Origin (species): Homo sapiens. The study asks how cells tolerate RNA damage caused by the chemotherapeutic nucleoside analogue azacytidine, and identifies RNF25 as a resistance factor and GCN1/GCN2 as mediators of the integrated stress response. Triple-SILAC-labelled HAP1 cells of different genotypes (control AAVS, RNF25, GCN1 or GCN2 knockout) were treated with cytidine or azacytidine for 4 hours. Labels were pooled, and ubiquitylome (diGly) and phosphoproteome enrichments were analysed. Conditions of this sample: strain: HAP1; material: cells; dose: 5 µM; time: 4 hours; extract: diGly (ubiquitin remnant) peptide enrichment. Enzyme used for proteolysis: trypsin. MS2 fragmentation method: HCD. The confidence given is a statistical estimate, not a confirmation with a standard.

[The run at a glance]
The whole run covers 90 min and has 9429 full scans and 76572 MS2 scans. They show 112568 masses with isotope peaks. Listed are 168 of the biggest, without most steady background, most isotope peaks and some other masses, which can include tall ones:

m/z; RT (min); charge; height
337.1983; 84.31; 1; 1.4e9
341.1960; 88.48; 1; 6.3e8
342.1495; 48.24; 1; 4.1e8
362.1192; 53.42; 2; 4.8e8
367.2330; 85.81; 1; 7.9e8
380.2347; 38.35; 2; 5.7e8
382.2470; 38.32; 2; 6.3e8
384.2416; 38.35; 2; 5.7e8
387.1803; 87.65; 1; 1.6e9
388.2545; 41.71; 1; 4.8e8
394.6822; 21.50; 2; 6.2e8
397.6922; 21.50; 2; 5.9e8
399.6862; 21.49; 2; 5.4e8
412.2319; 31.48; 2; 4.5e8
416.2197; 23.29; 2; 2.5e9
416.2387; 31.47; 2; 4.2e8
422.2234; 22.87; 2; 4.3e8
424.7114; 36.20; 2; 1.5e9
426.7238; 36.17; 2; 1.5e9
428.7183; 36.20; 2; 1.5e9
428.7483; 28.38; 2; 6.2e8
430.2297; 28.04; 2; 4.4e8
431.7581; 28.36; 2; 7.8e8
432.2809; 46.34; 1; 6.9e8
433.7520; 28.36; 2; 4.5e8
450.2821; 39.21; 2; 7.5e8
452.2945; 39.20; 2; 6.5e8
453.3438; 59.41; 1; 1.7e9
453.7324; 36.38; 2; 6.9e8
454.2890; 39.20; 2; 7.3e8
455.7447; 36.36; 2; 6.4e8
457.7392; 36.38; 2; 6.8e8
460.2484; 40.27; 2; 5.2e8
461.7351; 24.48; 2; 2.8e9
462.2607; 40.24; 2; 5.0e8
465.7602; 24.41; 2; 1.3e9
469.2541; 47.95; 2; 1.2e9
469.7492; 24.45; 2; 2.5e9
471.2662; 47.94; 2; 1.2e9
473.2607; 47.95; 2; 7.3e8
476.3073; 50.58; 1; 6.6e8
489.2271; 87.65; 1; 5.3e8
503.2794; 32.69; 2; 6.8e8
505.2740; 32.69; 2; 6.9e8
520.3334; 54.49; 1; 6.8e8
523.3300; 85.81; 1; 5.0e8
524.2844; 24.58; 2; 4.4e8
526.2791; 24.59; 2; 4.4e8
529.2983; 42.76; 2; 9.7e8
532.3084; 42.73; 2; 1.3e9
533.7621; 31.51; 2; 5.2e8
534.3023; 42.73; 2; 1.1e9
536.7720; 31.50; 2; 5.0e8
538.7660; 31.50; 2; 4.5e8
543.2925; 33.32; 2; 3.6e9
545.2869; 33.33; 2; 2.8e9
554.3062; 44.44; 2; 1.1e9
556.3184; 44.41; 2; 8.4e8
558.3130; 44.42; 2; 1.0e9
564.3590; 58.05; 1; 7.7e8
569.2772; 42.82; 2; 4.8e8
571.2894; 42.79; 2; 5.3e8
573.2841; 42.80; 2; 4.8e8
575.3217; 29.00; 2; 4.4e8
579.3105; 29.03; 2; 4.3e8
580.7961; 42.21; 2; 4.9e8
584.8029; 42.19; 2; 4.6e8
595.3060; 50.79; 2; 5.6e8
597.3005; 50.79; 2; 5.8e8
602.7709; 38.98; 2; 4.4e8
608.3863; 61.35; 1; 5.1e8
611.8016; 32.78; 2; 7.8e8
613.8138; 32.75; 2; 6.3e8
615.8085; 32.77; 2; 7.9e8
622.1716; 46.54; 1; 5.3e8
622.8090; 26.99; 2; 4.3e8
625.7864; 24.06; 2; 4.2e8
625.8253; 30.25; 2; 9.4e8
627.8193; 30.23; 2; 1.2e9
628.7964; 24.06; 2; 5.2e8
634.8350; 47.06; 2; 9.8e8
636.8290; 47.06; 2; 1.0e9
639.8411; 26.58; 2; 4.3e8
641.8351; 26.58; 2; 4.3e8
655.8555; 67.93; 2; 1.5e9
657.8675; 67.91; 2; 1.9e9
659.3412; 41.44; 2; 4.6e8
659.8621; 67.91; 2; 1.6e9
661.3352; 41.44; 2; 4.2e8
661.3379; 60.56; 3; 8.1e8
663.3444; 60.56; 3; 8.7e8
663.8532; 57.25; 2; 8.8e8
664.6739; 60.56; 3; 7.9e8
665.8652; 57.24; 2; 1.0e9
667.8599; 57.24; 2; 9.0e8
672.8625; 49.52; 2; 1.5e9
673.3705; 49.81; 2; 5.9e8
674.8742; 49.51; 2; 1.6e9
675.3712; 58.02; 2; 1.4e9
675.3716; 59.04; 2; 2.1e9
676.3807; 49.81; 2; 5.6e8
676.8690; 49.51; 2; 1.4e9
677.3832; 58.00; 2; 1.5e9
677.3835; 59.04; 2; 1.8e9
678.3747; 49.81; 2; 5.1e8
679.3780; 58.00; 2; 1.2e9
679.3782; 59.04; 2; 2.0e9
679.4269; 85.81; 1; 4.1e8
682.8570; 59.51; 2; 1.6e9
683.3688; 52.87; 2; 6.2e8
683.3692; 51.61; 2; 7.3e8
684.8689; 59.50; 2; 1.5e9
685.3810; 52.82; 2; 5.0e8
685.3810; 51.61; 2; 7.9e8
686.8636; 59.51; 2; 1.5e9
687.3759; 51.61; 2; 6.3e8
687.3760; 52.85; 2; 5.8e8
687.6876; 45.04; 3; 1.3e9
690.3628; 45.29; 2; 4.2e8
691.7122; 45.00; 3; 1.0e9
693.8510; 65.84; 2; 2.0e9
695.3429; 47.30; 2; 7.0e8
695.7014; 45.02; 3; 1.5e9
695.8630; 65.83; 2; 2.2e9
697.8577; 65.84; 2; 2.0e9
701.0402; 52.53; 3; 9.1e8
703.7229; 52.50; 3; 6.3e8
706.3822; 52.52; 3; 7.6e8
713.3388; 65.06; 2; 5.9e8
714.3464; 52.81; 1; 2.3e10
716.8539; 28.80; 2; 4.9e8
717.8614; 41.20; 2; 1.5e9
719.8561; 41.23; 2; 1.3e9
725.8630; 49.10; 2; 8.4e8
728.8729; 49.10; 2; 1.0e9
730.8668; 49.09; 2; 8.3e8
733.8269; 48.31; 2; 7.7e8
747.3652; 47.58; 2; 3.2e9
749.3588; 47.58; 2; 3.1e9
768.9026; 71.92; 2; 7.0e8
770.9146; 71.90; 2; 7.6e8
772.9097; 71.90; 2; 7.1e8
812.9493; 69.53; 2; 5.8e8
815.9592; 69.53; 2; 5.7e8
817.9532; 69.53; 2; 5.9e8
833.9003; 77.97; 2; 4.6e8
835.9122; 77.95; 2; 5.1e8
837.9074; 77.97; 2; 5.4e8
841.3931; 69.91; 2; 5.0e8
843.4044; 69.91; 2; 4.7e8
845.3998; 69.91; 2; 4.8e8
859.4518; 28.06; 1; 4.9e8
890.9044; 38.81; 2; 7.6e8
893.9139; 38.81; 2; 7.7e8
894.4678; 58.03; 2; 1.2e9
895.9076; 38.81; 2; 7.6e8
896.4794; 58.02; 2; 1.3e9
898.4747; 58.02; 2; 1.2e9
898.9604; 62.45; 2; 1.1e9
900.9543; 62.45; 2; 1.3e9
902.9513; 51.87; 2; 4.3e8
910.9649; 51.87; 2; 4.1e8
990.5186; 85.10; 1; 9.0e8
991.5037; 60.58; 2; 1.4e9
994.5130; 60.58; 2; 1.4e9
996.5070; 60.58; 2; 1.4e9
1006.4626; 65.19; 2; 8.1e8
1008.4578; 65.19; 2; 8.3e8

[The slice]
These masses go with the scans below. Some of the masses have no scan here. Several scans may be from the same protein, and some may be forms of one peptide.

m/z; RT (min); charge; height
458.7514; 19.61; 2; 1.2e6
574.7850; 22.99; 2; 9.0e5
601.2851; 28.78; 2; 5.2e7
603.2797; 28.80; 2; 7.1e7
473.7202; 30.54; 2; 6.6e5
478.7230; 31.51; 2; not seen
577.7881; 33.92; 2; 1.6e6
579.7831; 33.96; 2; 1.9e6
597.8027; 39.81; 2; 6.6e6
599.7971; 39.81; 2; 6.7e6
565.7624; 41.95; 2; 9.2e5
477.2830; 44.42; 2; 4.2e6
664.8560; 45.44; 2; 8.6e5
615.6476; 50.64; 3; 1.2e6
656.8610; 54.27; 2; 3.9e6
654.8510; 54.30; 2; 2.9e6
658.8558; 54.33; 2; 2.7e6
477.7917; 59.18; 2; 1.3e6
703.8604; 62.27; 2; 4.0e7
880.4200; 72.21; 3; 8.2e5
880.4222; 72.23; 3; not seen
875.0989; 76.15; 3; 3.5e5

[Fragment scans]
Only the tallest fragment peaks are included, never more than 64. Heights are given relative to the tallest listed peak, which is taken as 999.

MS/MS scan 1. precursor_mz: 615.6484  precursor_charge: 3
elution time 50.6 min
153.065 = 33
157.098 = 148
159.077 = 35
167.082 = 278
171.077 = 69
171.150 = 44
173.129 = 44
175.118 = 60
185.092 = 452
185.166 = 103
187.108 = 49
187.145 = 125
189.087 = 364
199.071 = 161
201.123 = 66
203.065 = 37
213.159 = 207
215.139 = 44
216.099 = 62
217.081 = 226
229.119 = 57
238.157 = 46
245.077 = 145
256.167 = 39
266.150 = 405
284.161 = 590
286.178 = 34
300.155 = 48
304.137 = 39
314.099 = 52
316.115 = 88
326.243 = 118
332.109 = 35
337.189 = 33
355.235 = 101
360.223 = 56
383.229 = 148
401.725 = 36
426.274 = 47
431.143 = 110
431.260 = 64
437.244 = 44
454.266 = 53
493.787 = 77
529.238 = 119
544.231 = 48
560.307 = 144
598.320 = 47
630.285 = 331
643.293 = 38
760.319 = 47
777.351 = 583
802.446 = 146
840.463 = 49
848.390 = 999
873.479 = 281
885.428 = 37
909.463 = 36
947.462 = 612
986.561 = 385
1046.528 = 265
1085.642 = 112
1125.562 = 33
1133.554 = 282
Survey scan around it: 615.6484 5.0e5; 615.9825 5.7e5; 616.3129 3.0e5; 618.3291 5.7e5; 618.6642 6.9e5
Suggested sequence: DTDEADLVLAK[GG]EANVK
Probability correct: 85%
Also possible: DTDEADLVLAKEANVK[GG] (prob. 10%)
Protein: Chromobox protein homolog 5 (CBX5, P45973)
Matched peaks (first sequence): 360.223 (y3) | 431.260 (y4) | 560.307 (y5) | 802.446 (y6) | 401.725 (y6(2+)) | 873.479 (y7) | 437.244 (y7(2+)) | 986.561 (y8) | 493.787 (y8(2+)) | 1085.642 (y9) | 217.081 (b2) | 332.109 (b3) | 199.071 (b2-H2O) | 314.099 (b3-H2O) | 189.087 (a2) | 300.155 (int. ADL) | 316.115 (int. DEA) | 326.243 (int. LVL) | 431.143 (int. DEAD)

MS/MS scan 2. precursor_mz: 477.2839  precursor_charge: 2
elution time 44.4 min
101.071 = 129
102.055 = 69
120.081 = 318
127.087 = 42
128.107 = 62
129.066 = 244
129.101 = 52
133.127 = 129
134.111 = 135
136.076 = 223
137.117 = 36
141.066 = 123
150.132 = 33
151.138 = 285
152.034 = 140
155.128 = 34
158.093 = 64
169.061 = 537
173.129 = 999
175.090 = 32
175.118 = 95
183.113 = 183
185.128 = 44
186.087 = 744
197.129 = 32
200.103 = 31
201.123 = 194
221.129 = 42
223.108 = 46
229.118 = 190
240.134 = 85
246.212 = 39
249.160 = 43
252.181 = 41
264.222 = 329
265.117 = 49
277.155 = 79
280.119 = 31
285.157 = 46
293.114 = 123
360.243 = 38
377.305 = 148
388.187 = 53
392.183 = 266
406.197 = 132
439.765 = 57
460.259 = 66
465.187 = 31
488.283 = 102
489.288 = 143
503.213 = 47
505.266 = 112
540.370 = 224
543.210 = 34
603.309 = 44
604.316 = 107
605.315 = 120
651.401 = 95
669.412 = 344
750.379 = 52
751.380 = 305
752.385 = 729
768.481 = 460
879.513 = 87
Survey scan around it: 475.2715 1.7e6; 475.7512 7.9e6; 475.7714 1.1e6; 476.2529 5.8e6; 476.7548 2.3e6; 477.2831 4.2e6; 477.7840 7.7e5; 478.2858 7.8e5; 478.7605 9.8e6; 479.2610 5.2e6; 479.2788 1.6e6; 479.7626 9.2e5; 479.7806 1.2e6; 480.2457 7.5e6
Suggested sequence: GQVEYLLK[Label:2H(4)]
Probability correct: 99%
Also possible: none
Protein: Chromobox protein homolog 5 (CBX5, P45973)
Matched peaks: 151.138 (y1) | 264.222 (y2) | 377.305 (y3) | 540.370 (y4) | 669.412 (y5) | 768.481 (y6) | 186.087 (b2) | 285.157 (b3) | 133.127 (y1-H2O) | 134.111 (y1-NH3) | 246.212 (y2-H2O) | 651.401 (y5-H2O) | 879.513 (y7-NH3) | 439.765 (y7-H2O(2+)) | 169.061 (b2-NH3) | 158.093 (a2) | 388.187 (int. EYL-H2O) | 392.183 (int. VEY) | 406.197 (int. EYL) | 505.266 (int. VEYL) | 101.071 (imm Q) | 102.055 (imm E) | 136.076 (imm Y)

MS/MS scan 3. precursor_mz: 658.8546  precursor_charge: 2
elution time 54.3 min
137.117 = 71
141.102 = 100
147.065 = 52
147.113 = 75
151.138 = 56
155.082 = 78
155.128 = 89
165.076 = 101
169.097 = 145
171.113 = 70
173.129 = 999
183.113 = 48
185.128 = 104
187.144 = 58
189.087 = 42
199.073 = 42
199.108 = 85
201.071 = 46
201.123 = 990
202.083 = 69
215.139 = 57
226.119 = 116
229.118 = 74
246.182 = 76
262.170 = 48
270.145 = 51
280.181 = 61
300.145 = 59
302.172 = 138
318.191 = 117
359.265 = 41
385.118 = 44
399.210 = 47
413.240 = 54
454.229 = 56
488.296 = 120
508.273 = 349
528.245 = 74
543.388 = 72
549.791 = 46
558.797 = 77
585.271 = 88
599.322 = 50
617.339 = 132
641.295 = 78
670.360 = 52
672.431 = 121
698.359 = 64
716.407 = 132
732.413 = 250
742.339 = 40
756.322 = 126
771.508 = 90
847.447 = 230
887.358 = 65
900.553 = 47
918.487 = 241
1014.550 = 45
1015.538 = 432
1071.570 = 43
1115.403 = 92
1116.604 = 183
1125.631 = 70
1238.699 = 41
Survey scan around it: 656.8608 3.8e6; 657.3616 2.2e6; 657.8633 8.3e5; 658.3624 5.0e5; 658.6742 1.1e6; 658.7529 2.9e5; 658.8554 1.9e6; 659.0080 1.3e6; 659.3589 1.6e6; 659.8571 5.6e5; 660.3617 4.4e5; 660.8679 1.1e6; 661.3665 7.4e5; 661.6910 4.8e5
Suggested sequence: TVTPAMVEGIYK[Label:13C(6)15N(2)]
Probability correct: 99%
Also possible: none
Protein: Calmodulin-regulated spectrin-associated protein 3 (CAMSAP3, Q9P1Y5)
Matched peaks: 155.128 (y1) | 318.191 (y2) | 488.296 (y4) | 617.339 (y5) | 716.407 (y6) | 847.447 (y7) | 918.487 (y8) | 1015.538 (y9) | 508.273 (y9(2+)) | 558.797 (y10(2+)) | 201.123 (b2) | 302.172 (b3) | 137.117 (y1-H2O) | 549.791 (y10-H2O(2+)) | 183.113 (b2-H2O) | 173.129 (a2) | 141.102 (int. PA-CO) | 169.097 (int. PA) | 171.113 (int. GI) | 199.108 (int. TP) | 229.118 (int. VE) | 270.145 (int. TPA) | 585.271 (int. PAMVEG)

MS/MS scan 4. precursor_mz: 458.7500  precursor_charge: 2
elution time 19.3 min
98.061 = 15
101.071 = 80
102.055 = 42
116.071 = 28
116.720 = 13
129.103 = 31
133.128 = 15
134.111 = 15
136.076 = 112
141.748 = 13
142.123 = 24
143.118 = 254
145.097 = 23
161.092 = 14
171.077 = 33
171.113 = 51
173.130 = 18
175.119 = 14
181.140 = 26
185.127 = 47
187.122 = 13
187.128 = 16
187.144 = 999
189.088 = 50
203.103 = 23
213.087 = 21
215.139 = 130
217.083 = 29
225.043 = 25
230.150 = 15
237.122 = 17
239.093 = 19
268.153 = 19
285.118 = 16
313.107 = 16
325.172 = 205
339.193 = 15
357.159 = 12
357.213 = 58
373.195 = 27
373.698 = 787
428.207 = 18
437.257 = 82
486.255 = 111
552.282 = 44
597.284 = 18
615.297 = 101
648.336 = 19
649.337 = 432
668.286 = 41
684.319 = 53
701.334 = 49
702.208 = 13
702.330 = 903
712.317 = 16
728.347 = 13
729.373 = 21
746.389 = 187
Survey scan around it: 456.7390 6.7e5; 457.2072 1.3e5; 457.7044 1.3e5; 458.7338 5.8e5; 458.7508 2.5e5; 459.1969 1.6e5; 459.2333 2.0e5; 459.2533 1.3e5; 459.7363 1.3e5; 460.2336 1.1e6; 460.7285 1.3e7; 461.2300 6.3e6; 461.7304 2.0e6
Suggested sequence: unknown

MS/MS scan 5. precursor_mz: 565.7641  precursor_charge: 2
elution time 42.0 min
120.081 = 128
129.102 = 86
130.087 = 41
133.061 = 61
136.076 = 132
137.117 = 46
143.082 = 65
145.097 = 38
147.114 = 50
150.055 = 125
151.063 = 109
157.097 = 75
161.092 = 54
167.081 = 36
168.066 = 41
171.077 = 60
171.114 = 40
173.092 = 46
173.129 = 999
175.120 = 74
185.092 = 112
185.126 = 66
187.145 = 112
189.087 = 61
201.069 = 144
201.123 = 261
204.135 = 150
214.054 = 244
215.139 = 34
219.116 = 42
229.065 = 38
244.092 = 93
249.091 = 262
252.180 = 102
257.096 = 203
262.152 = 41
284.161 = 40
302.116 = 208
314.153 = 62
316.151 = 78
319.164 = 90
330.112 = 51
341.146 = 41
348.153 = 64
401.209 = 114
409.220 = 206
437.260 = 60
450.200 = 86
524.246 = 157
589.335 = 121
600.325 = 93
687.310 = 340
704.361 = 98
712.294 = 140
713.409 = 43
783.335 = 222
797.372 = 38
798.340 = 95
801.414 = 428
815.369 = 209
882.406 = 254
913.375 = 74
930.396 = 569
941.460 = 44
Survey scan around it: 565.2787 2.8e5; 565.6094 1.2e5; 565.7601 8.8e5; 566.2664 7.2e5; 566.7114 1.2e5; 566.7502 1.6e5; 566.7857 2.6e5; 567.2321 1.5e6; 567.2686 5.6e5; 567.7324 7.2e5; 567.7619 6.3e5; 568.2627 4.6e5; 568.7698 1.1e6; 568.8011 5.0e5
Suggested sequence: SLDQYDFSR
Probability correct: 90%
Also possible: none
Protein: Calmodulin-regulated spectrin-associated protein 3 (CAMSAP3, Q9P1Y5)
Matched peaks: 175.120 (y1) | 262.152 (y2) | 409.220 (y3) | 524.246 (y4) | 687.310 (y5) | 815.369 (y6) | 930.396 (y7) | 201.123 (b2) | 316.151 (b3) | 798.340 (y6-NH3) | 913.375 (y7-NH3) | 173.129 (a2) | 244.092 (int. DQ) | 120.081 (imm F) | 136.076 (imm Y)
Looks chimeric with: TM[Oxidation]VAFDMDGK (2+, m/z 565.75): 147.114 (y1) | 204.135 (y2) | 249.091 (b2) | 319.164 (y3) | 450.200 (y4) | 712.294 (y6) | 783.335 (y7) | 882.406 (y8)

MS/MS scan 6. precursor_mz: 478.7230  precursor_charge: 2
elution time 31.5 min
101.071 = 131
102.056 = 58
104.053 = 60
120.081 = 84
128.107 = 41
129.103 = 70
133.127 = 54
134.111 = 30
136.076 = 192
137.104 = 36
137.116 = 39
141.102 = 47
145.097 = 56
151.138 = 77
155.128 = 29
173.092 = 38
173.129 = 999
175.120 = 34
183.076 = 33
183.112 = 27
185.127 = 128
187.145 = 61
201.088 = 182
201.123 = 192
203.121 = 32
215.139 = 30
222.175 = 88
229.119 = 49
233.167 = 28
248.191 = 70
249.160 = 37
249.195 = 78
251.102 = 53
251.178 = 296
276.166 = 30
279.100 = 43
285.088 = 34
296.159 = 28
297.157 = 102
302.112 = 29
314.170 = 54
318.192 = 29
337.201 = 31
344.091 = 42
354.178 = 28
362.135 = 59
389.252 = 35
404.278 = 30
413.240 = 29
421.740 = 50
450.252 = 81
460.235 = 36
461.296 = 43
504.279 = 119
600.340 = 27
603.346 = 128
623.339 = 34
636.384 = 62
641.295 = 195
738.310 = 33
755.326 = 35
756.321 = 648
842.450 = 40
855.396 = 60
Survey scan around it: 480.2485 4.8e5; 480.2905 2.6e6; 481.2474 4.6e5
Suggested sequence: TVDC[+125.0477]VER[+10.0083]
Probability correct: 90%
Also possible: none
Protein: Pleckstrin homology-like domain family A member 1 (PHLDA1, Q8WV24)
Matched peaks: 185.127 (y1) | 314.170 (y2) | 413.240 (y3) | 641.295 (y4) | 756.321 (y5) | 855.396 (y6) | 201.123 (b2) | 296.159 (y2-H2O) | 738.310 (y5-H2O) | 183.112 (b2-H2O) | 173.129 (a2) | 229.119 (int. VE) | 344.091 (int. DC[+125.0477]) | 102.056 (imm E)

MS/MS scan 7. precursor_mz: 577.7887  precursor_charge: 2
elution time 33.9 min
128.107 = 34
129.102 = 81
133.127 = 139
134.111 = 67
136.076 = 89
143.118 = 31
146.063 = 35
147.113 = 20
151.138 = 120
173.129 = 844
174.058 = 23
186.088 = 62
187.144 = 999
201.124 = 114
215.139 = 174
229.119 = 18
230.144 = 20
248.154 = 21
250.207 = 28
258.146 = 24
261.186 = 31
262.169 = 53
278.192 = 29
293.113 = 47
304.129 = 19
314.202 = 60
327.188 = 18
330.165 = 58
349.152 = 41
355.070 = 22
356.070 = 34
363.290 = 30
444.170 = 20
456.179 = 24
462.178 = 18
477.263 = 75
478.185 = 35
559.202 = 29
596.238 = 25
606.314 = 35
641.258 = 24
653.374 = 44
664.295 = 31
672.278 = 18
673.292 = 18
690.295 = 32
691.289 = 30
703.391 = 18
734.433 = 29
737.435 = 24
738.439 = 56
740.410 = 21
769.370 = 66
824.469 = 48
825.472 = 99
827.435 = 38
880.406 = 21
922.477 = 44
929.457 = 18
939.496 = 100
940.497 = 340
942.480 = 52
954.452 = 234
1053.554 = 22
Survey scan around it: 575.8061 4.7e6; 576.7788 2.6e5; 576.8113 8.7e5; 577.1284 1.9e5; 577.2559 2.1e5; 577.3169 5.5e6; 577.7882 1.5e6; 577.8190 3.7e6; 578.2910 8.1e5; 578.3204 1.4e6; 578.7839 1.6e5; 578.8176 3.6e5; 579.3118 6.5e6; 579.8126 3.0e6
Suggested sequence: TVGQYEYYK[Label:2H(4)]
Probability correct: 99%
Also possible: none
Protein: Ephrin-B2 (EFNB2, P52799)
Matched peaks: 151.138 (y1) | 314.202 (y2) | 477.263 (y3) | 606.314 (y4) | 769.370 (y5) | 954.452 (y7) | 201.124 (b2) | 258.146 (b3) | 133.127 (y1-H2O) | 134.111 (y1-NH3) | 880.406 (y6-NH3) | 173.129 (a2) | 349.152 (int. GQY) | 456.179 (int. YEY) | 136.076 (imm Y)

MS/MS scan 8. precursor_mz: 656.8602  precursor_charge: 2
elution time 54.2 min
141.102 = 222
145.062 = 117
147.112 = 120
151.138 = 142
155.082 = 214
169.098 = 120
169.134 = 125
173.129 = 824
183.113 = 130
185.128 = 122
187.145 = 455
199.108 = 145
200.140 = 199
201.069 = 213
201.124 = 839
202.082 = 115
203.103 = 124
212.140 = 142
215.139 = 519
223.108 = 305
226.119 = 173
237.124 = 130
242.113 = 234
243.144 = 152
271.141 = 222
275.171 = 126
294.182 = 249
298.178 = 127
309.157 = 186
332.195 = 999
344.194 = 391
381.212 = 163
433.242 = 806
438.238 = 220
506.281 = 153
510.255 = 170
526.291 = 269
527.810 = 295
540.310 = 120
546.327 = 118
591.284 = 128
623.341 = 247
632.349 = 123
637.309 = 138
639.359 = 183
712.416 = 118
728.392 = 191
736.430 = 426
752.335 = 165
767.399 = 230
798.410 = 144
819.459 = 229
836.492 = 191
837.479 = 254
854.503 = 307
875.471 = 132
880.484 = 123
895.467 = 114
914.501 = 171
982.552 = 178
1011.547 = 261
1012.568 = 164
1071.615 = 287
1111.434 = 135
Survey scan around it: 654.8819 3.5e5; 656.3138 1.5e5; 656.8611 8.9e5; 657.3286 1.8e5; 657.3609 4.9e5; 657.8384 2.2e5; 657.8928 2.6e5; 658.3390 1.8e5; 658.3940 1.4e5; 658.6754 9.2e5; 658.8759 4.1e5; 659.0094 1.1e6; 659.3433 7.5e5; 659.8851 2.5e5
Against scan 3, this peptide measures about 3.99 Da lighter. Recurring here: that scan's b2. Moved by the same mass, divided by the ion's charge: scan 3's y1 to 151.138, y6 to 712.416, y8 to 914.501, y9 to 1011.547, y9(2+) to 506.281.
Suggested sequence: TVTPAMVEGIYK[Label:2H(4)]
Probability correct: 60%
Also possible: none
Protein: Calmodulin-regulated spectrin-associated protein 3 (CAMSAP3, Q9P1Y5), if the peptide is right
Matched peaks: 151.138 (y1) | 712.416 (y6) | 914.501 (y8) | 1011.547 (y9) | 506.281 (y9(2+)) | 201.124 (b2) | 183.113 (b2-H2O) | 381.212 (b4-H2O) | 173.129 (a2)

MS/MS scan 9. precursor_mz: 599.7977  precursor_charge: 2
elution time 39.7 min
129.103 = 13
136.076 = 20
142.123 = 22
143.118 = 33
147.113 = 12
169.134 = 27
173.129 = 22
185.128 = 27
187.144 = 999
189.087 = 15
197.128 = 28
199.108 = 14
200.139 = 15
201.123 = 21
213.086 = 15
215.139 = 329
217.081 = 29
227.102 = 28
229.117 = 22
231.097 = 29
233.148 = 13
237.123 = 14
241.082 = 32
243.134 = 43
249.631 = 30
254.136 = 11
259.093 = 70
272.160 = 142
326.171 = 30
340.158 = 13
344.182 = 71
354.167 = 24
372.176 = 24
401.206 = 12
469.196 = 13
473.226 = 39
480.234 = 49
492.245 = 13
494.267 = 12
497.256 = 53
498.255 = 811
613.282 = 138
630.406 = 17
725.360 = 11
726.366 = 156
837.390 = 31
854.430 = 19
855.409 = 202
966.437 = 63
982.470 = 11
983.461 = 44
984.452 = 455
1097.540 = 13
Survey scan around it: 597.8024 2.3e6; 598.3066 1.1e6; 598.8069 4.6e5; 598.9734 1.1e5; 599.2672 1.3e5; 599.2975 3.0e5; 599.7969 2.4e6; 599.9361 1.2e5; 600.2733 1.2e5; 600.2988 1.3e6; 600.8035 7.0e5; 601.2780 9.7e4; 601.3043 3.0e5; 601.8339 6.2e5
Suggested sequence: TLEELDPESR[Label:13C(6)15N(4)]
Probability correct: 99%
Also possible: none
Protein: Large ribosomal subunit protein mL54 (MRPL54, Q6P161)
Matched peaks: 185.128 (y1) | 272.160 (y2) | 401.206 (y3) | 498.255 (y4) | 613.282 (y5) | 726.366 (y6) | 855.409 (y7) | 984.452 (y8) | 1097.540 (y9) | 215.139 (b2) | 344.182 (b3) | 473.226 (b4) | 966.437 (y8-H2O) | 197.128 (b2-H2O) | 326.171 (b3-H2O) | 187.144 (a2) | 189.087 (int. ES-CO) | 199.108 (int. PE-CO) | 201.123 (int. LD-CO) | 213.086 (int. DP) | 217.081 (int. ES) | 227.102 (int. PE) | 229.117 (int. LD) | 231.097 (int. EE-CO) | 241.082 (int. EE-H2O) | 243.134 (int. LE) | 259.093 (int. EE) | 354.167 (int. LEE-H2O) | 372.176 (int. LEE)

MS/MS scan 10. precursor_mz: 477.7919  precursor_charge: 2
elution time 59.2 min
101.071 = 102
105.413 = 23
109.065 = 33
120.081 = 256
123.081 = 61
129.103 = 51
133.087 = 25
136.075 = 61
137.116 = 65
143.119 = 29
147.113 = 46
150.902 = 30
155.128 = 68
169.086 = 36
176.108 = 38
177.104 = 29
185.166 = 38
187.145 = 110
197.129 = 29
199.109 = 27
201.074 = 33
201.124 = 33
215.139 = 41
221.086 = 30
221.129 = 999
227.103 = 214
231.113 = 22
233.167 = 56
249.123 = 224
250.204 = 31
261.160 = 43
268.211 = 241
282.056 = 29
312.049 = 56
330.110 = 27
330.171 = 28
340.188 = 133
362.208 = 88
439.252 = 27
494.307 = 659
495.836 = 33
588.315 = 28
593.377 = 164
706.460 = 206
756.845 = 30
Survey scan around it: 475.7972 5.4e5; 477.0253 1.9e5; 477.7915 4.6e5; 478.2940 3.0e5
Suggested sequence: TFLVPEIK[Label:13C(6)15N(2)]
Probability correct: 99%
Also possible: none
Protein: Calmodulin-regulated spectrin-associated protein 3 (CAMSAP3, Q9P1Y5)
Matched peaks: 155.128 (y1) | 268.211 (y2) | 494.307 (y4) | 593.377 (y5) | 706.460 (y6) | 249.123 (b2) | 362.208 (b3) | 137.116 (y1-H2O) | 231.113 (b2-H2O) | 221.129 (a2) | 197.129 (int. VP) | 199.109 (int. PE-CO) | 227.103 (int. PE) | 233.167 (int. FL-CO) | 261.160 (int. FL) | 340.188 (int. PEI) | 439.252 (int. LVPE) | 120.081 (imm F)

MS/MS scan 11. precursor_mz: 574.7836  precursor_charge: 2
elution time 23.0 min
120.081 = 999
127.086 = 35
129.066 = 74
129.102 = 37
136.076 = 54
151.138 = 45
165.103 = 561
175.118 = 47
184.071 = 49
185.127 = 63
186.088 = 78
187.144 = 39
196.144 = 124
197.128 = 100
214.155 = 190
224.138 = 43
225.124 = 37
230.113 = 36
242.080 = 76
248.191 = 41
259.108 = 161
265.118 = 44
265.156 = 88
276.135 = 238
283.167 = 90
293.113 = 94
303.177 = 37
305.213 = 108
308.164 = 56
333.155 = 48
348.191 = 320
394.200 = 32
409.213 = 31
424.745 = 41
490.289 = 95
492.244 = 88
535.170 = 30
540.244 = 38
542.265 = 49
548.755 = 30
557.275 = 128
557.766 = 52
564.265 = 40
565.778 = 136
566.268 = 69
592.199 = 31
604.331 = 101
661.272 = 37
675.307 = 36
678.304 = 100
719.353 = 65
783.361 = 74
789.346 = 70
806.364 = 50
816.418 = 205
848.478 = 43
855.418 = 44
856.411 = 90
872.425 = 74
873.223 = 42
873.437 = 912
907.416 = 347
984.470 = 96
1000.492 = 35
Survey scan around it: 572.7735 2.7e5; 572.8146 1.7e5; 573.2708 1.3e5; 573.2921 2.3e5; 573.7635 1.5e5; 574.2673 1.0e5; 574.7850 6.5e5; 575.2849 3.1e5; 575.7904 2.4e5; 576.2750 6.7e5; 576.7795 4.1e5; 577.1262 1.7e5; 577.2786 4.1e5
Suggested sequence: QITQNTDYR[Label:13C(6)15N(4)]
Probability correct: 99%
Also possible: none
Protein: Golgi apparatus protein 1 (GLG1, Q92896)
Matched peaks: 185.127 (y1) | 348.191 (y2) | 564.265 (y4) | 678.304 (y5) | 806.364 (y6) | 907.416 (y7) | 661.272 (y5-NH3) | 789.346 (y6-NH3) | 224.138 (b2-H2O) | 225.124 (b2-NH3) | 783.361 (b7-H2O) | 214.155 (a2) | 565.778 (parent-H2O(2+)) | 566.268 (parent-NH3(2+)) | 136.076 (imm Y)

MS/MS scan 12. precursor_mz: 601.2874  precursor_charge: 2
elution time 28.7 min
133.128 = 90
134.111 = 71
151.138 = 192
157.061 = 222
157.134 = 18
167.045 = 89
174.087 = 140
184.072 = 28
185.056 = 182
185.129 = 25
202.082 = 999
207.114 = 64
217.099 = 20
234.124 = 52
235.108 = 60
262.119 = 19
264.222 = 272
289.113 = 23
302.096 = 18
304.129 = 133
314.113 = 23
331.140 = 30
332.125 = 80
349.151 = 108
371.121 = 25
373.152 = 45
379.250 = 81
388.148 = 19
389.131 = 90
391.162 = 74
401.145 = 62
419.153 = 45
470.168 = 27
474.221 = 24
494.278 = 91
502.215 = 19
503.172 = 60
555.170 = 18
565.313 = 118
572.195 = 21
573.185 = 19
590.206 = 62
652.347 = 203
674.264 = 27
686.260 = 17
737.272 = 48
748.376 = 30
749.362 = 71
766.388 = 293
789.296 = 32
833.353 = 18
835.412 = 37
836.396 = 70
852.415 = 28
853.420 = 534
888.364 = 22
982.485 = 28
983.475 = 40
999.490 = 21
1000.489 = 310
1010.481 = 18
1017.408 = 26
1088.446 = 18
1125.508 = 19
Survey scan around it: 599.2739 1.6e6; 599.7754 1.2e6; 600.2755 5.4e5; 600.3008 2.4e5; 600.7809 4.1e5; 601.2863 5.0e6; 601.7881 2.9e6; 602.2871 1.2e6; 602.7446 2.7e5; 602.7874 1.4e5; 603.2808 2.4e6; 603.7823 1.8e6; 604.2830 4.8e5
Suggested sequence: SNFSNSADDIK[Label:2H(4)]
Probability correct: 99%
Also possible: none
Protein: Chromobox protein homolog 5 (CBX5, P45973)
Matched peaks: 151.138 (y1) | 264.222 (y2) | 379.250 (y3) | 494.278 (y4) | 565.313 (y5) | 652.347 (y6) | 766.388 (y7) | 853.420 (y8) | 1000.489 (y9) | 202.082 (b2) | 349.151 (b3) | 133.128 (y1-H2O) | 134.111 (y1-NH3) | 748.376 (y7-H2O) | 749.362 (y7-NH3) | 835.412 (y8-H2O) | 836.396 (y8-NH3) | 982.485 (y9-H2O) | 184.072 (b2-H2O) | 185.056 (b2-NH3) | 331.140 (b3-H2O) | 332.125 (b3-NH3) | 419.153 (b4-NH3) | 174.087 (a2) | 207.114 (int. FS-CO) | 217.099 (int. FS-H2O) | 234.124 (int. NF-CO) | 235.108 (int. FS) | 262.119 (int. NF) | 289.113 (int. SNS) | 302.096 (int. ADD) | 388.148 (int. NSAD) | 389.131 (int. SADD)

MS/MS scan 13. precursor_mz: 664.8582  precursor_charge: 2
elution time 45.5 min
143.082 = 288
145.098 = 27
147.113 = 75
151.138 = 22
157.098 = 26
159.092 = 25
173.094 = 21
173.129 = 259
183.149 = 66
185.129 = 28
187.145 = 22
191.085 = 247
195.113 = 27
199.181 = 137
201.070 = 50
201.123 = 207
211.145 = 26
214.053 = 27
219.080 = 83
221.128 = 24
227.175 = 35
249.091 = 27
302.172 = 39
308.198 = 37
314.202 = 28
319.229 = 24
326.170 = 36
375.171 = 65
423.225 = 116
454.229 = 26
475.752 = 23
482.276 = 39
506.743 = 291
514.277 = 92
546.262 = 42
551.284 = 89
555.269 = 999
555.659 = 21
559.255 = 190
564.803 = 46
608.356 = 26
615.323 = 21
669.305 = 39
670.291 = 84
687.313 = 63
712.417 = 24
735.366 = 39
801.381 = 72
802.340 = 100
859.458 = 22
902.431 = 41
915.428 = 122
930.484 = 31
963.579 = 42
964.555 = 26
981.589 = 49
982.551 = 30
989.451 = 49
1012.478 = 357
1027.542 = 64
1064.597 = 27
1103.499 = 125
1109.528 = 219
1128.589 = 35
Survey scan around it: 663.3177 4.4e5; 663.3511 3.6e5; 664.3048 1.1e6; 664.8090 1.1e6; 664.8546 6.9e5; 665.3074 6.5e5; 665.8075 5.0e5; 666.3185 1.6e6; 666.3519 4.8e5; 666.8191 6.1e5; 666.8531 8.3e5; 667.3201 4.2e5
Relative to scan 3, the neutral mass is about 12.01 Da heavier. Recurring here: scan 3's b2 and b3. Shifted by that mass, divided by the ion's charge: that scan's y7 to 859.458, y8 to 930.484, y9 to 1027.542, y9(2+) to 514.277, y10(2+) to 564.803.
Suggested sequence: TVTPAM[Oxidation]VEGIYK[Label:2H(4)]
Probability correct: 90%
Also possible: none
Protein: Calmodulin-regulated spectrin-associated protein 3 (CAMSAP3, Q9P1Y5)
Matched peaks: 151.138 (y1) | 314.202 (y2) | 712.417 (y6) | 859.458 (y7) | 930.484 (y8) | 1027.542 (y9) | 514.277 (y9(2+)) | 1128.589 (y10) | 564.803 (y10(2+)) | 201.123 (b2) | 302.172 (b3) | 902.431 (b9) | 482.276 (y9-CH4SO(2+)) | 1064.597 (y10-CH4SO) | 173.129 (a2)

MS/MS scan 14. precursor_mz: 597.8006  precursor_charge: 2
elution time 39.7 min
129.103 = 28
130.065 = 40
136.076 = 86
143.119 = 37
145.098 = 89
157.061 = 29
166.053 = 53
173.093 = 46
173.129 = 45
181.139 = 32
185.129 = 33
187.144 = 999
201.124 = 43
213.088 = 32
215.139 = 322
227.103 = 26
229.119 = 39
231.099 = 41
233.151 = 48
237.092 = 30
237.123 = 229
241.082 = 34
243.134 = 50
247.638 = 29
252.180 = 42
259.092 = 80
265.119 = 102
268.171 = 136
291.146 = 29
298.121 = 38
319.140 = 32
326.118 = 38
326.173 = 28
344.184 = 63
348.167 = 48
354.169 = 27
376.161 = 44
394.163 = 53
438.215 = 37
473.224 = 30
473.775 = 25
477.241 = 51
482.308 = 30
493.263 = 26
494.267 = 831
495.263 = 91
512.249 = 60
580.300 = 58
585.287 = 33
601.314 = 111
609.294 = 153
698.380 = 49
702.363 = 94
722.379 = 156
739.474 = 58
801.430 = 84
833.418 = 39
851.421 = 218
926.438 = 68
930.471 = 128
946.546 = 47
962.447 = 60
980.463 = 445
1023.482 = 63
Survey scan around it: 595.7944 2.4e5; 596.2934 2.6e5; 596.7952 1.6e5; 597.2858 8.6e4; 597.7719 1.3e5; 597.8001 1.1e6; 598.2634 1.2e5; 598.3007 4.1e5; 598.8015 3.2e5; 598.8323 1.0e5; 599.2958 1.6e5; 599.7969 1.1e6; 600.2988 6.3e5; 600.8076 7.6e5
Compared with scan 9, this peptide measures about 3.99 Da lighter. The peaks in common include that scan's b2, b3 and b4. Moved by the same mass: that scan's y1 to 181.139, y2 to 268.171, y4 to 494.267, y5 to 609.294, y6 to 722.379.
Suggested sequence: TLEELDPESR[Label:13C(6)]
Probability correct: 99%
Also possible: none
Protein: Large ribosomal subunit protein mL54 (MRPL54, Q6P161)
Matched peaks: 181.139 (y1) | 268.171 (y2) | 494.267 (y4) | 609.294 (y5) | 722.379 (y6) | 851.421 (y7) | 980.463 (y8) | 215.139 (b2) | 344.184 (b3) | 473.224 (b4) | 477.241 (y4-NH3) | 833.418 (y7-H2O) | 962.447 (y8-H2O) | 326.173 (b3-H2O) | 187.144 (a2) | 201.124 (int. LD-CO) | 213.088 (int. DP) | 227.103 (int. PE) | 229.119 (int. LD) | 231.099 (int. EE-CO) | 241.082 (int. EE-H2O) | 243.134 (int. LE) | 259.092 (int. EE)

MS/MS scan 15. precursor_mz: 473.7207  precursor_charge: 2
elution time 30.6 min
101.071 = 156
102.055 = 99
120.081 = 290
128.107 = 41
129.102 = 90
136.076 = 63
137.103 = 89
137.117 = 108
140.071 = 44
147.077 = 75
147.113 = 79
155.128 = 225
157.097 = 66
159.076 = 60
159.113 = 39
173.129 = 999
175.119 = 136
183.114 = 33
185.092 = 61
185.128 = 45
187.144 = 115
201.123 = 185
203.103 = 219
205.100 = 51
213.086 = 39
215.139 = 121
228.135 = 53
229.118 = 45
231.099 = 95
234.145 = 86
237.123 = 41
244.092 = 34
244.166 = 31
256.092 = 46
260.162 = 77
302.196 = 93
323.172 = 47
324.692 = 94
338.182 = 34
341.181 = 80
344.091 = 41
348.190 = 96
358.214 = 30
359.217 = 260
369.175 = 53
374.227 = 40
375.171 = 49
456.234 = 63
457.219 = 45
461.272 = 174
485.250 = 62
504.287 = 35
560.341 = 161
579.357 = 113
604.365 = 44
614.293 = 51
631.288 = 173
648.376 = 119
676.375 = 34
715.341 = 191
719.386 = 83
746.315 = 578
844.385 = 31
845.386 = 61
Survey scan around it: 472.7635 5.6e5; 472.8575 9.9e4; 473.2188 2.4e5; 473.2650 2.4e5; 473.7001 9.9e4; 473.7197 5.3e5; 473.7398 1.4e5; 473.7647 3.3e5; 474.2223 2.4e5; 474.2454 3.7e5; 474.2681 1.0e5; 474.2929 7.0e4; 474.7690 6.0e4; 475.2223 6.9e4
Against scan 6, the neutral mass is about 10.00 Da lighter. Recurring here: that scan's b2. Moved by the same mass: that scan's y1 to 175.119, y4 to 631.288, y5 to 746.315, y6 to 845.386.
Suggested sequence: TVDC[+125.0477]VER
Probability correct: 90%
Also possible: none
Protein: Pleckstrin homology-like domain family A member 1 (PHLDA1, Q8WV24)
Matched peaks: 175.119 (y1) | 631.288 (y4) | 746.315 (y5) | 845.386 (y6) | 201.123 (b2) | 183.114 (b2-H2O) | 173.129 (a2) | 102.055 (imm E)

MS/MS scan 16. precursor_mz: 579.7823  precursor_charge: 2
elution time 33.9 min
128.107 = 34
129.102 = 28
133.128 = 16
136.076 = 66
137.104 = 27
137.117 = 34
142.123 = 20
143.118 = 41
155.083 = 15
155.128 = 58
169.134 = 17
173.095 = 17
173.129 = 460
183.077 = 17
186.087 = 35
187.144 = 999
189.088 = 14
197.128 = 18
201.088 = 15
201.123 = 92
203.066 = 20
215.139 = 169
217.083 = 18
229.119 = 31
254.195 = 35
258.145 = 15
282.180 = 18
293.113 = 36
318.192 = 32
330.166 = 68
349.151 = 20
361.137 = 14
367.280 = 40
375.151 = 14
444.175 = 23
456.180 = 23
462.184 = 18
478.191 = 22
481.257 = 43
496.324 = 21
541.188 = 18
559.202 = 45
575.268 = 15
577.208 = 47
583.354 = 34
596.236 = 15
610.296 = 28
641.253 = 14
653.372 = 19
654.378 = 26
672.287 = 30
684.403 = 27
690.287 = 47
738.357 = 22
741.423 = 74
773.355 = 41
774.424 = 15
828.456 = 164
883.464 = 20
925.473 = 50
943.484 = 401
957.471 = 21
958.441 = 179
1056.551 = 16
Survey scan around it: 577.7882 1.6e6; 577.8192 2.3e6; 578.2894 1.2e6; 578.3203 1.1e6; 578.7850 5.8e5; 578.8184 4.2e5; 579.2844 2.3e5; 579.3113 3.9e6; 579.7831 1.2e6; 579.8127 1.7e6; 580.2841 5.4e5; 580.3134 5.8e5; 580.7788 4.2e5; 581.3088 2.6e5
Relative to scan 7, this peptide measures about 3.99 Da heavier. Recurring here: scan 7's b2 and b3. Moved by the same mass: scan 7's y1 to 155.128, y2 to 318.192, y3 to 481.257, y4 to 610.296, y5 to 773.355.
Suggested sequence: TVGQYEYYK[Label:13C(6)15N(2)]
Probability correct: 95%
Also possible: none
Protein: Ephrin-B2 (EFNB2, P52799)
Matched peaks: 155.128 (y1) | 318.192 (y2) | 481.257 (y3) | 610.296 (y4) | 773.355 (y5) | 958.441 (y7) | 201.123 (b2) | 258.145 (b3) | 137.117 (y1-H2O) | 173.129 (a2) | 349.151 (int. GQY) | 456.180 (int. YEY) | 478.191 (int. GQYE) | 136.076 (imm Y)

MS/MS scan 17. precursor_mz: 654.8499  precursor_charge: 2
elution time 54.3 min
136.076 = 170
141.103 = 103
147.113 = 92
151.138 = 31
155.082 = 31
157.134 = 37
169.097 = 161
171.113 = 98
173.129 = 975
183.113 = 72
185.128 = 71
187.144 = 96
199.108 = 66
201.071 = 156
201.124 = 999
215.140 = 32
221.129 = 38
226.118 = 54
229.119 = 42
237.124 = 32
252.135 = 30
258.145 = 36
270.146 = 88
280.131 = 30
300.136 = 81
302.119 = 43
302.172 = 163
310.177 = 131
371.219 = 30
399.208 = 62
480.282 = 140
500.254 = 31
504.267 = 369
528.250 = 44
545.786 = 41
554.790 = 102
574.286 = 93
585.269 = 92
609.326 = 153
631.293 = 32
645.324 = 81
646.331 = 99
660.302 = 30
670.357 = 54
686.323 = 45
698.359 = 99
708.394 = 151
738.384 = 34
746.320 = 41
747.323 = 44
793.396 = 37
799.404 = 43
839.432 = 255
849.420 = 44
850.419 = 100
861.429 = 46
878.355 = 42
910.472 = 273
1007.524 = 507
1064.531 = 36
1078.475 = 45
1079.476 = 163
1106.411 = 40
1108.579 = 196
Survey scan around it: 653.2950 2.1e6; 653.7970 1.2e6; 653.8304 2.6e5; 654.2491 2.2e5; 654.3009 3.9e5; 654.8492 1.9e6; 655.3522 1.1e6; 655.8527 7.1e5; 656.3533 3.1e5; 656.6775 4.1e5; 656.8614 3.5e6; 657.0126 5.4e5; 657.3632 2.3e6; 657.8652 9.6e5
Against scan 3, this peptide measures about 8.01 Da lighter. The peaks in common include that scan's b2 and b3. Shifted by that mass: scan 3's y1 to 147.113, y2 to 310.177, y4 to 480.282, y5 to 609.326, y6 to 708.394.
Suggested sequence: TVTPAMVEGIYK
Probability correct: 99%
Also possible: none
Protein: Calmodulin-regulated spectrin-associated protein 3 (CAMSAP3, Q9P1Y5)
Matched peaks: 147.113 (y1) | 310.177 (y2) | 480.282 (y4) | 609.326 (y5) | 708.394 (y6) | 839.432 (y7) | 910.472 (y8) | 1007.524 (y9) | 504.267 (y9(2+)) | 1108.579 (y10) | 554.790 (y10(2+)) | 201.124 (b2) | 302.172 (b3) | 545.786 (y10-H2O(2+)) | 183.113 (b2-H2O) | 173.129 (a2) | 646.331 (parent-NH3(2+)) | 141.103 (int. PA-CO) | 169.097 (int. PA) | 171.113 (int. GI) | 199.108 (int. TP) | 229.119 (int. VE) | 252.135 (int. TPA-H2O) | 270.146 (int. TPA) | 300.136 (int. PAM) | 399.208 (int. PAMV) | 528.250 (int. PAMVE) | 585.269 (int. PAMVEG) | 136.076 (imm Y)

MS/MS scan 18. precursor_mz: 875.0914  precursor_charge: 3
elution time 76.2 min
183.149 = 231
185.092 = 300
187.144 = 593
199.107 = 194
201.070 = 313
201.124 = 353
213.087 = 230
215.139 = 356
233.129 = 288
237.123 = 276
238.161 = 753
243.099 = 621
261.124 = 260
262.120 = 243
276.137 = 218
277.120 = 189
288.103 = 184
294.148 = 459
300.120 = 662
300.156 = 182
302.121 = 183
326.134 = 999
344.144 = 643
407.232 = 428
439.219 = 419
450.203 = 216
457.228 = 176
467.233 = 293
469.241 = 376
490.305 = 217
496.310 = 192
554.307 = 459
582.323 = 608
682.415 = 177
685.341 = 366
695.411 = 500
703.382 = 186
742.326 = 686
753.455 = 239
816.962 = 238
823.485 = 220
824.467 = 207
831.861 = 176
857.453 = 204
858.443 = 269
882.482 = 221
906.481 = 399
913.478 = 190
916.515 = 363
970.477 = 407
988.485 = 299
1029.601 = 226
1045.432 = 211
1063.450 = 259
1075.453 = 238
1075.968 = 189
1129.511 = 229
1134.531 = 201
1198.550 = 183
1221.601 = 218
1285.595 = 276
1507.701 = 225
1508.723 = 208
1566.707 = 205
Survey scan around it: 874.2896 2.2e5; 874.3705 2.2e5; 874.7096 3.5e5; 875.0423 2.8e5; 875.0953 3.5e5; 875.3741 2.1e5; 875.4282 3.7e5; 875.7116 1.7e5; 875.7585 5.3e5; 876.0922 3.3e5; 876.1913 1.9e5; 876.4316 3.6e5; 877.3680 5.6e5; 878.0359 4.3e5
Suggested sequence: GLEPEK[+114.0429]IIGATDSC[+125.0477]GDLMFLM[+15.9949]K
Probability correct: 90%
Also possible: none
Protein: Chromobox protein homolog 5 (CBX5, P45973)
Matched peaks: 294.148 (y2) | 407.232 (y3) | 554.307 (y4) | 685.341 (y5) | 457.228 (y7(2+)) | 970.477 (y8) | 300.156 (b3) | 276.137 (y2-H2O) | 277.120 (y2-NH3) | 490.305 (y4-CH4SO) | 906.481 (y8-CH4SO) | 1134.531 (y9-CH4SO) | 742.326 (y12-H2O(2+))

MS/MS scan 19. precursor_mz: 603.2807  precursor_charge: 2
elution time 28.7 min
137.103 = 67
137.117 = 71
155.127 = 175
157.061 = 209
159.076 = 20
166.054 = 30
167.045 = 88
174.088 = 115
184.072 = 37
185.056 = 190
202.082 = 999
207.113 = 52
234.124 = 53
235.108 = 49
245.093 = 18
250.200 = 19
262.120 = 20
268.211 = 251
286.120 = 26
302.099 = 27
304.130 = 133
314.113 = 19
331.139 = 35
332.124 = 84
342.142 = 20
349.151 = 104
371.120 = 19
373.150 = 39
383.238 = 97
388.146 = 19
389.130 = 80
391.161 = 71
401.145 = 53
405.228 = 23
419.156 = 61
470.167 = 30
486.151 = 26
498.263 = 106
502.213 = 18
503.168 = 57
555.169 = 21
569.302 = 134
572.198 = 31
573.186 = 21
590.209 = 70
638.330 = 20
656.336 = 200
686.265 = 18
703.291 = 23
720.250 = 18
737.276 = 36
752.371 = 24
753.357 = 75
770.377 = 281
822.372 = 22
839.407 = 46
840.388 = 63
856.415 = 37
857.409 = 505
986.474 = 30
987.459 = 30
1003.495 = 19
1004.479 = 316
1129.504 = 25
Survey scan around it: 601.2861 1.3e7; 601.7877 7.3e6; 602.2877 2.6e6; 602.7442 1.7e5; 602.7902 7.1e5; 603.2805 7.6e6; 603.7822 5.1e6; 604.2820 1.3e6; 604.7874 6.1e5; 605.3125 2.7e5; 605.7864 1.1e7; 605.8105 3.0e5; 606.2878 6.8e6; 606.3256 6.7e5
Against scan 12, the neutral mass is about 3.99 Da heavier. The peaks in common include that scan's b2 and b3. Shifted by that mass: that scan's y1 to 155.127, y2 to 268.211, y3 to 383.238, y4 to 498.263, y5 to 569.302.
Suggested sequence: SNFSNSADDIK[Label:13C(6)15N(2)]
Probability correct: 99%
Also possible: none
Protein: Chromobox protein homolog 5 (CBX5, P45973)
Matched peaks: 155.127 (y1) | 268.211 (y2) | 383.238 (y3) | 498.263 (y4) | 569.302 (y5) | 656.336 (y6) | 770.377 (y7) | 857.409 (y8) | 1004.479 (y9) | 202.082 (b2) | 349.151 (b3) | 137.117 (y1-H2O) | 250.200 (y2-H2O) | 638.330 (y6-H2O) | 752.371 (y7-H2O) | 753.357 (y7-NH3) | 840.388 (y8-NH3) | 986.474 (y9-H2O) | 987.459 (y9-NH3) | 184.072 (b2-H2O) | 185.056 (b2-NH3) | 331.139 (b3-H2O) | 332.124 (b3-NH3) | 419.156 (b4-NH3) | 174.088 (a2) | 159.076 (int. SA) | 207.113 (int. FS-CO) | 234.124 (int. NF-CO) | 235.108 (int. FS) | 262.120 (int. NF) | 302.099 (int. ADD) | 388.146 (int. NSAD) | 389.130 (int. SADD)

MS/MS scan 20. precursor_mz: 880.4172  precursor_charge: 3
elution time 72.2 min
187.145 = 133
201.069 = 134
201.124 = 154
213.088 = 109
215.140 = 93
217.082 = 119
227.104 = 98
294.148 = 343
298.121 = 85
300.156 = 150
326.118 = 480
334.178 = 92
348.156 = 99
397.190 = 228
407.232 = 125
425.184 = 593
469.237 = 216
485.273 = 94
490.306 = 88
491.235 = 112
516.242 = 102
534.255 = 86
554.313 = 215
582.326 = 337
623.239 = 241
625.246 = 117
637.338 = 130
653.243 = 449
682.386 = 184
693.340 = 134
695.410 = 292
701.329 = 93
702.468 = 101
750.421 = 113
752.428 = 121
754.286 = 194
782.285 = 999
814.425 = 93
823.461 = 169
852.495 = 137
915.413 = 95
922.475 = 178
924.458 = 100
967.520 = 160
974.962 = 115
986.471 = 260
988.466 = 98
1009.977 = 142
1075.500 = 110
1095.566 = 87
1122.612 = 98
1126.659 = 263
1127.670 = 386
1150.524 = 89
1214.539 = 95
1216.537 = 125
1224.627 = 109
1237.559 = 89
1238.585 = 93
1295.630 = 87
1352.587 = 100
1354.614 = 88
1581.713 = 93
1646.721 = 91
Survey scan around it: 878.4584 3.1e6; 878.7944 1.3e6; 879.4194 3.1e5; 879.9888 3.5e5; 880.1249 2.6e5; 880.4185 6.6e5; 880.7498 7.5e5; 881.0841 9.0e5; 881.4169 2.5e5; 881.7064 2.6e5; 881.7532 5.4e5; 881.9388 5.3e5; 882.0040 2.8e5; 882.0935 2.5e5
Compared with scan 18, the neutral mass is about 15.98 Da heavier. Shared peaks include that scan's b3, y2 and y3. Shifted by that mass: scan 18's y5 to 701.329, y8 to 986.471.
Suggested sequence: GLEPEK[+114.0429]IIGATDSC[+125.0477]GDLM[+15.9949]FLM[+15.9949]K
Probability correct: 90%
Also possible: none
Protein: Chromobox protein homolog 5 (CBX5, P45973)
Matched peaks: 294.148 (y2) | 407.232 (y3) | 701.329 (y5) | 814.425 (y6) | 986.471 (y8) | 1214.539 (y9) | 300.156 (b3) | 1122.612 (b10) | 490.306 (y4-CH4SO) | 637.338 (y5-CH4SO) | 750.421 (y6-CH4SO) | 922.475 (y8-CH4SO) | 1150.524 (y9-CH4SO) | 1237.559 (y10-CH4SO) | 1352.587 (y11-CH4SO)

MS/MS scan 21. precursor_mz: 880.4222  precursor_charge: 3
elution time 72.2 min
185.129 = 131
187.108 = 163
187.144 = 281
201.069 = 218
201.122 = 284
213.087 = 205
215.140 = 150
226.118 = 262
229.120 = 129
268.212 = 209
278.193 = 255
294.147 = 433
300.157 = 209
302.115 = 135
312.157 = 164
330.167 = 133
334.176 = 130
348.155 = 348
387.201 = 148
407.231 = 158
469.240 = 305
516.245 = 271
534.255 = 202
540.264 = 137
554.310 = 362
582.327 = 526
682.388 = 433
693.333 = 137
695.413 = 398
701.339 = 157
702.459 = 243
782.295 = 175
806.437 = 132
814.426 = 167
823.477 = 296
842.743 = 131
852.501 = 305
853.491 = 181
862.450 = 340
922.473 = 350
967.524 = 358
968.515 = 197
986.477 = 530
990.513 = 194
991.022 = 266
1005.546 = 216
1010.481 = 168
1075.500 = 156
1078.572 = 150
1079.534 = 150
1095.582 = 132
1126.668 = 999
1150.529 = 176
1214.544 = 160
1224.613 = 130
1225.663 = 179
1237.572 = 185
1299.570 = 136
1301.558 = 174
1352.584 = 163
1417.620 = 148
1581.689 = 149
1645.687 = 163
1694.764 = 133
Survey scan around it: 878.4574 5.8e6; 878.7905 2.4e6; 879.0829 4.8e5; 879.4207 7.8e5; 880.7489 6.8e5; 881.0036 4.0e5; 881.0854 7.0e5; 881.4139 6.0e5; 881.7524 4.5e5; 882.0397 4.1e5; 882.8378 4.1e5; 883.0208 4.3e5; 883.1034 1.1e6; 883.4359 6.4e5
Same precursor as scan 20 and at about the same time. Shared peaks include that scan's b3, y2, y3, y5, y6, y8 and y9.
Suggested sequence: GLEPEK[+114.0429]IIGATDSC[+125.0477]GDLM[+15.9949]FLM[+15.9949]K
Probability correct: 90%
Also possible: none
Protein: Chromobox protein homolog 5 (CBX5, P45973)
Matched peaks: 294.147 (y2) | 407.231 (y3) | 554.310 (y4) | 701.339 (y5) | 814.426 (y6) | 986.477 (y8) | 1214.544 (y9) | 1301.558 (y10) | 1645.687 (y14) | 300.157 (b3) | 922.473 (y8-CH4SO) | 1150.529 (y9-CH4SO) | 1237.572 (y10-CH4SO) | 1352.584 (y11-CH4SO)

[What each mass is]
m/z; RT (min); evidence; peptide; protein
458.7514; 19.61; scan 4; unlabelled; -
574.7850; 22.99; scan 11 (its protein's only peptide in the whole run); QITQNTDYR[Label:13C(6)15N(4)]; GLG1 (rests on one peptide)
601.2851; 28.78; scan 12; SNFSNSADDIK[Label:2H(4)]; CBX5
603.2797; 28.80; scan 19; SNFSNSADDIK[Label:13C(6)15N(2)]; CBX5
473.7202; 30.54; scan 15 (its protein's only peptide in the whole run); TVDC[+125.0477]VER; PHLDA1 (rests on one peptide)
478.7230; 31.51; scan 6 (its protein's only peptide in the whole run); TVDC[+125.0477]VER[+10.0083]; PHLDA1 (rests on one peptide)
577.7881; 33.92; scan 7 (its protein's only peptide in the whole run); TVGQYEYYK[Label:2H(4)]; EFNB2 (rests on one peptide)
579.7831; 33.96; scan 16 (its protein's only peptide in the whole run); TVGQYEYYK[Label:13C(6)15N(2)]; EFNB2 (rests on one peptide)
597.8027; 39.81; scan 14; TLEELDPESR[Label:13C(6)]; MRPL54
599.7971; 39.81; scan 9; TLEELDPESR[Label:13C(6)15N(4)]; MRPL54
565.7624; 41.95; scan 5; SLDQYDFSR; CAMSAP3
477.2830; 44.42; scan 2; GQVEYLLK[Label:2H(4)]; CBX5
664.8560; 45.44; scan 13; TVTPAM[Oxidation]VEGIYK[Label:2H(4)]; CAMSAP3
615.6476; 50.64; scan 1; DTDEADLVLAK[GG]EANVK (site uncertain); CBX5
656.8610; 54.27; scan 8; TVTPAMVEGIYK[Label:2H(4)] (uncertain); CAMSAP3, if the peptide is right
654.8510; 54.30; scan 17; TVTPAMVEGIYK; CAMSAP3
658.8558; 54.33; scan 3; TVTPAMVEGIYK[Label:13C(6)15N(2)]; CAMSAP3
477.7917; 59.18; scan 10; TFLVPEIK[Label:13C(6)15N(2)]; CAMSAP3
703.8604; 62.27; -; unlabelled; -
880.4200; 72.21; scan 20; GLEPEK[+114.0429]IIGATDSC[+125.0477]GDLM[+15.9949]FLM[+15.9949]K; CBX5
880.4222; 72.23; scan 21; GLEPEK[+114.0429]IIGATDSC[+125.0477]GDLM[+15.9949]FLM[+15.9949]K; CBX5
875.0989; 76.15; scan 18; GLEPEK[+114.0429]IIGATDSC[+125.0477]GDLMFLM[+15.9949]K; CBX5

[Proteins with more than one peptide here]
- Scans 1, 2, 12, 18, 19, 20 and 21: 4 peptides of Chromobox protein homolog 5 (CBX5, P45973). These scans cover residues 33-40, 92-102, 120-141 and 144-159 of its 191 residues.
- Scans 3, 5, 10, 13 and 17: 3 peptides of Calmodulin-regulated spectrin-associated protein 3 (CAMSAP3, Q9P1Y5). These scans cover residues 15-31 and 1192-1203 of its 1249 residues. Scan 8 may belong here too.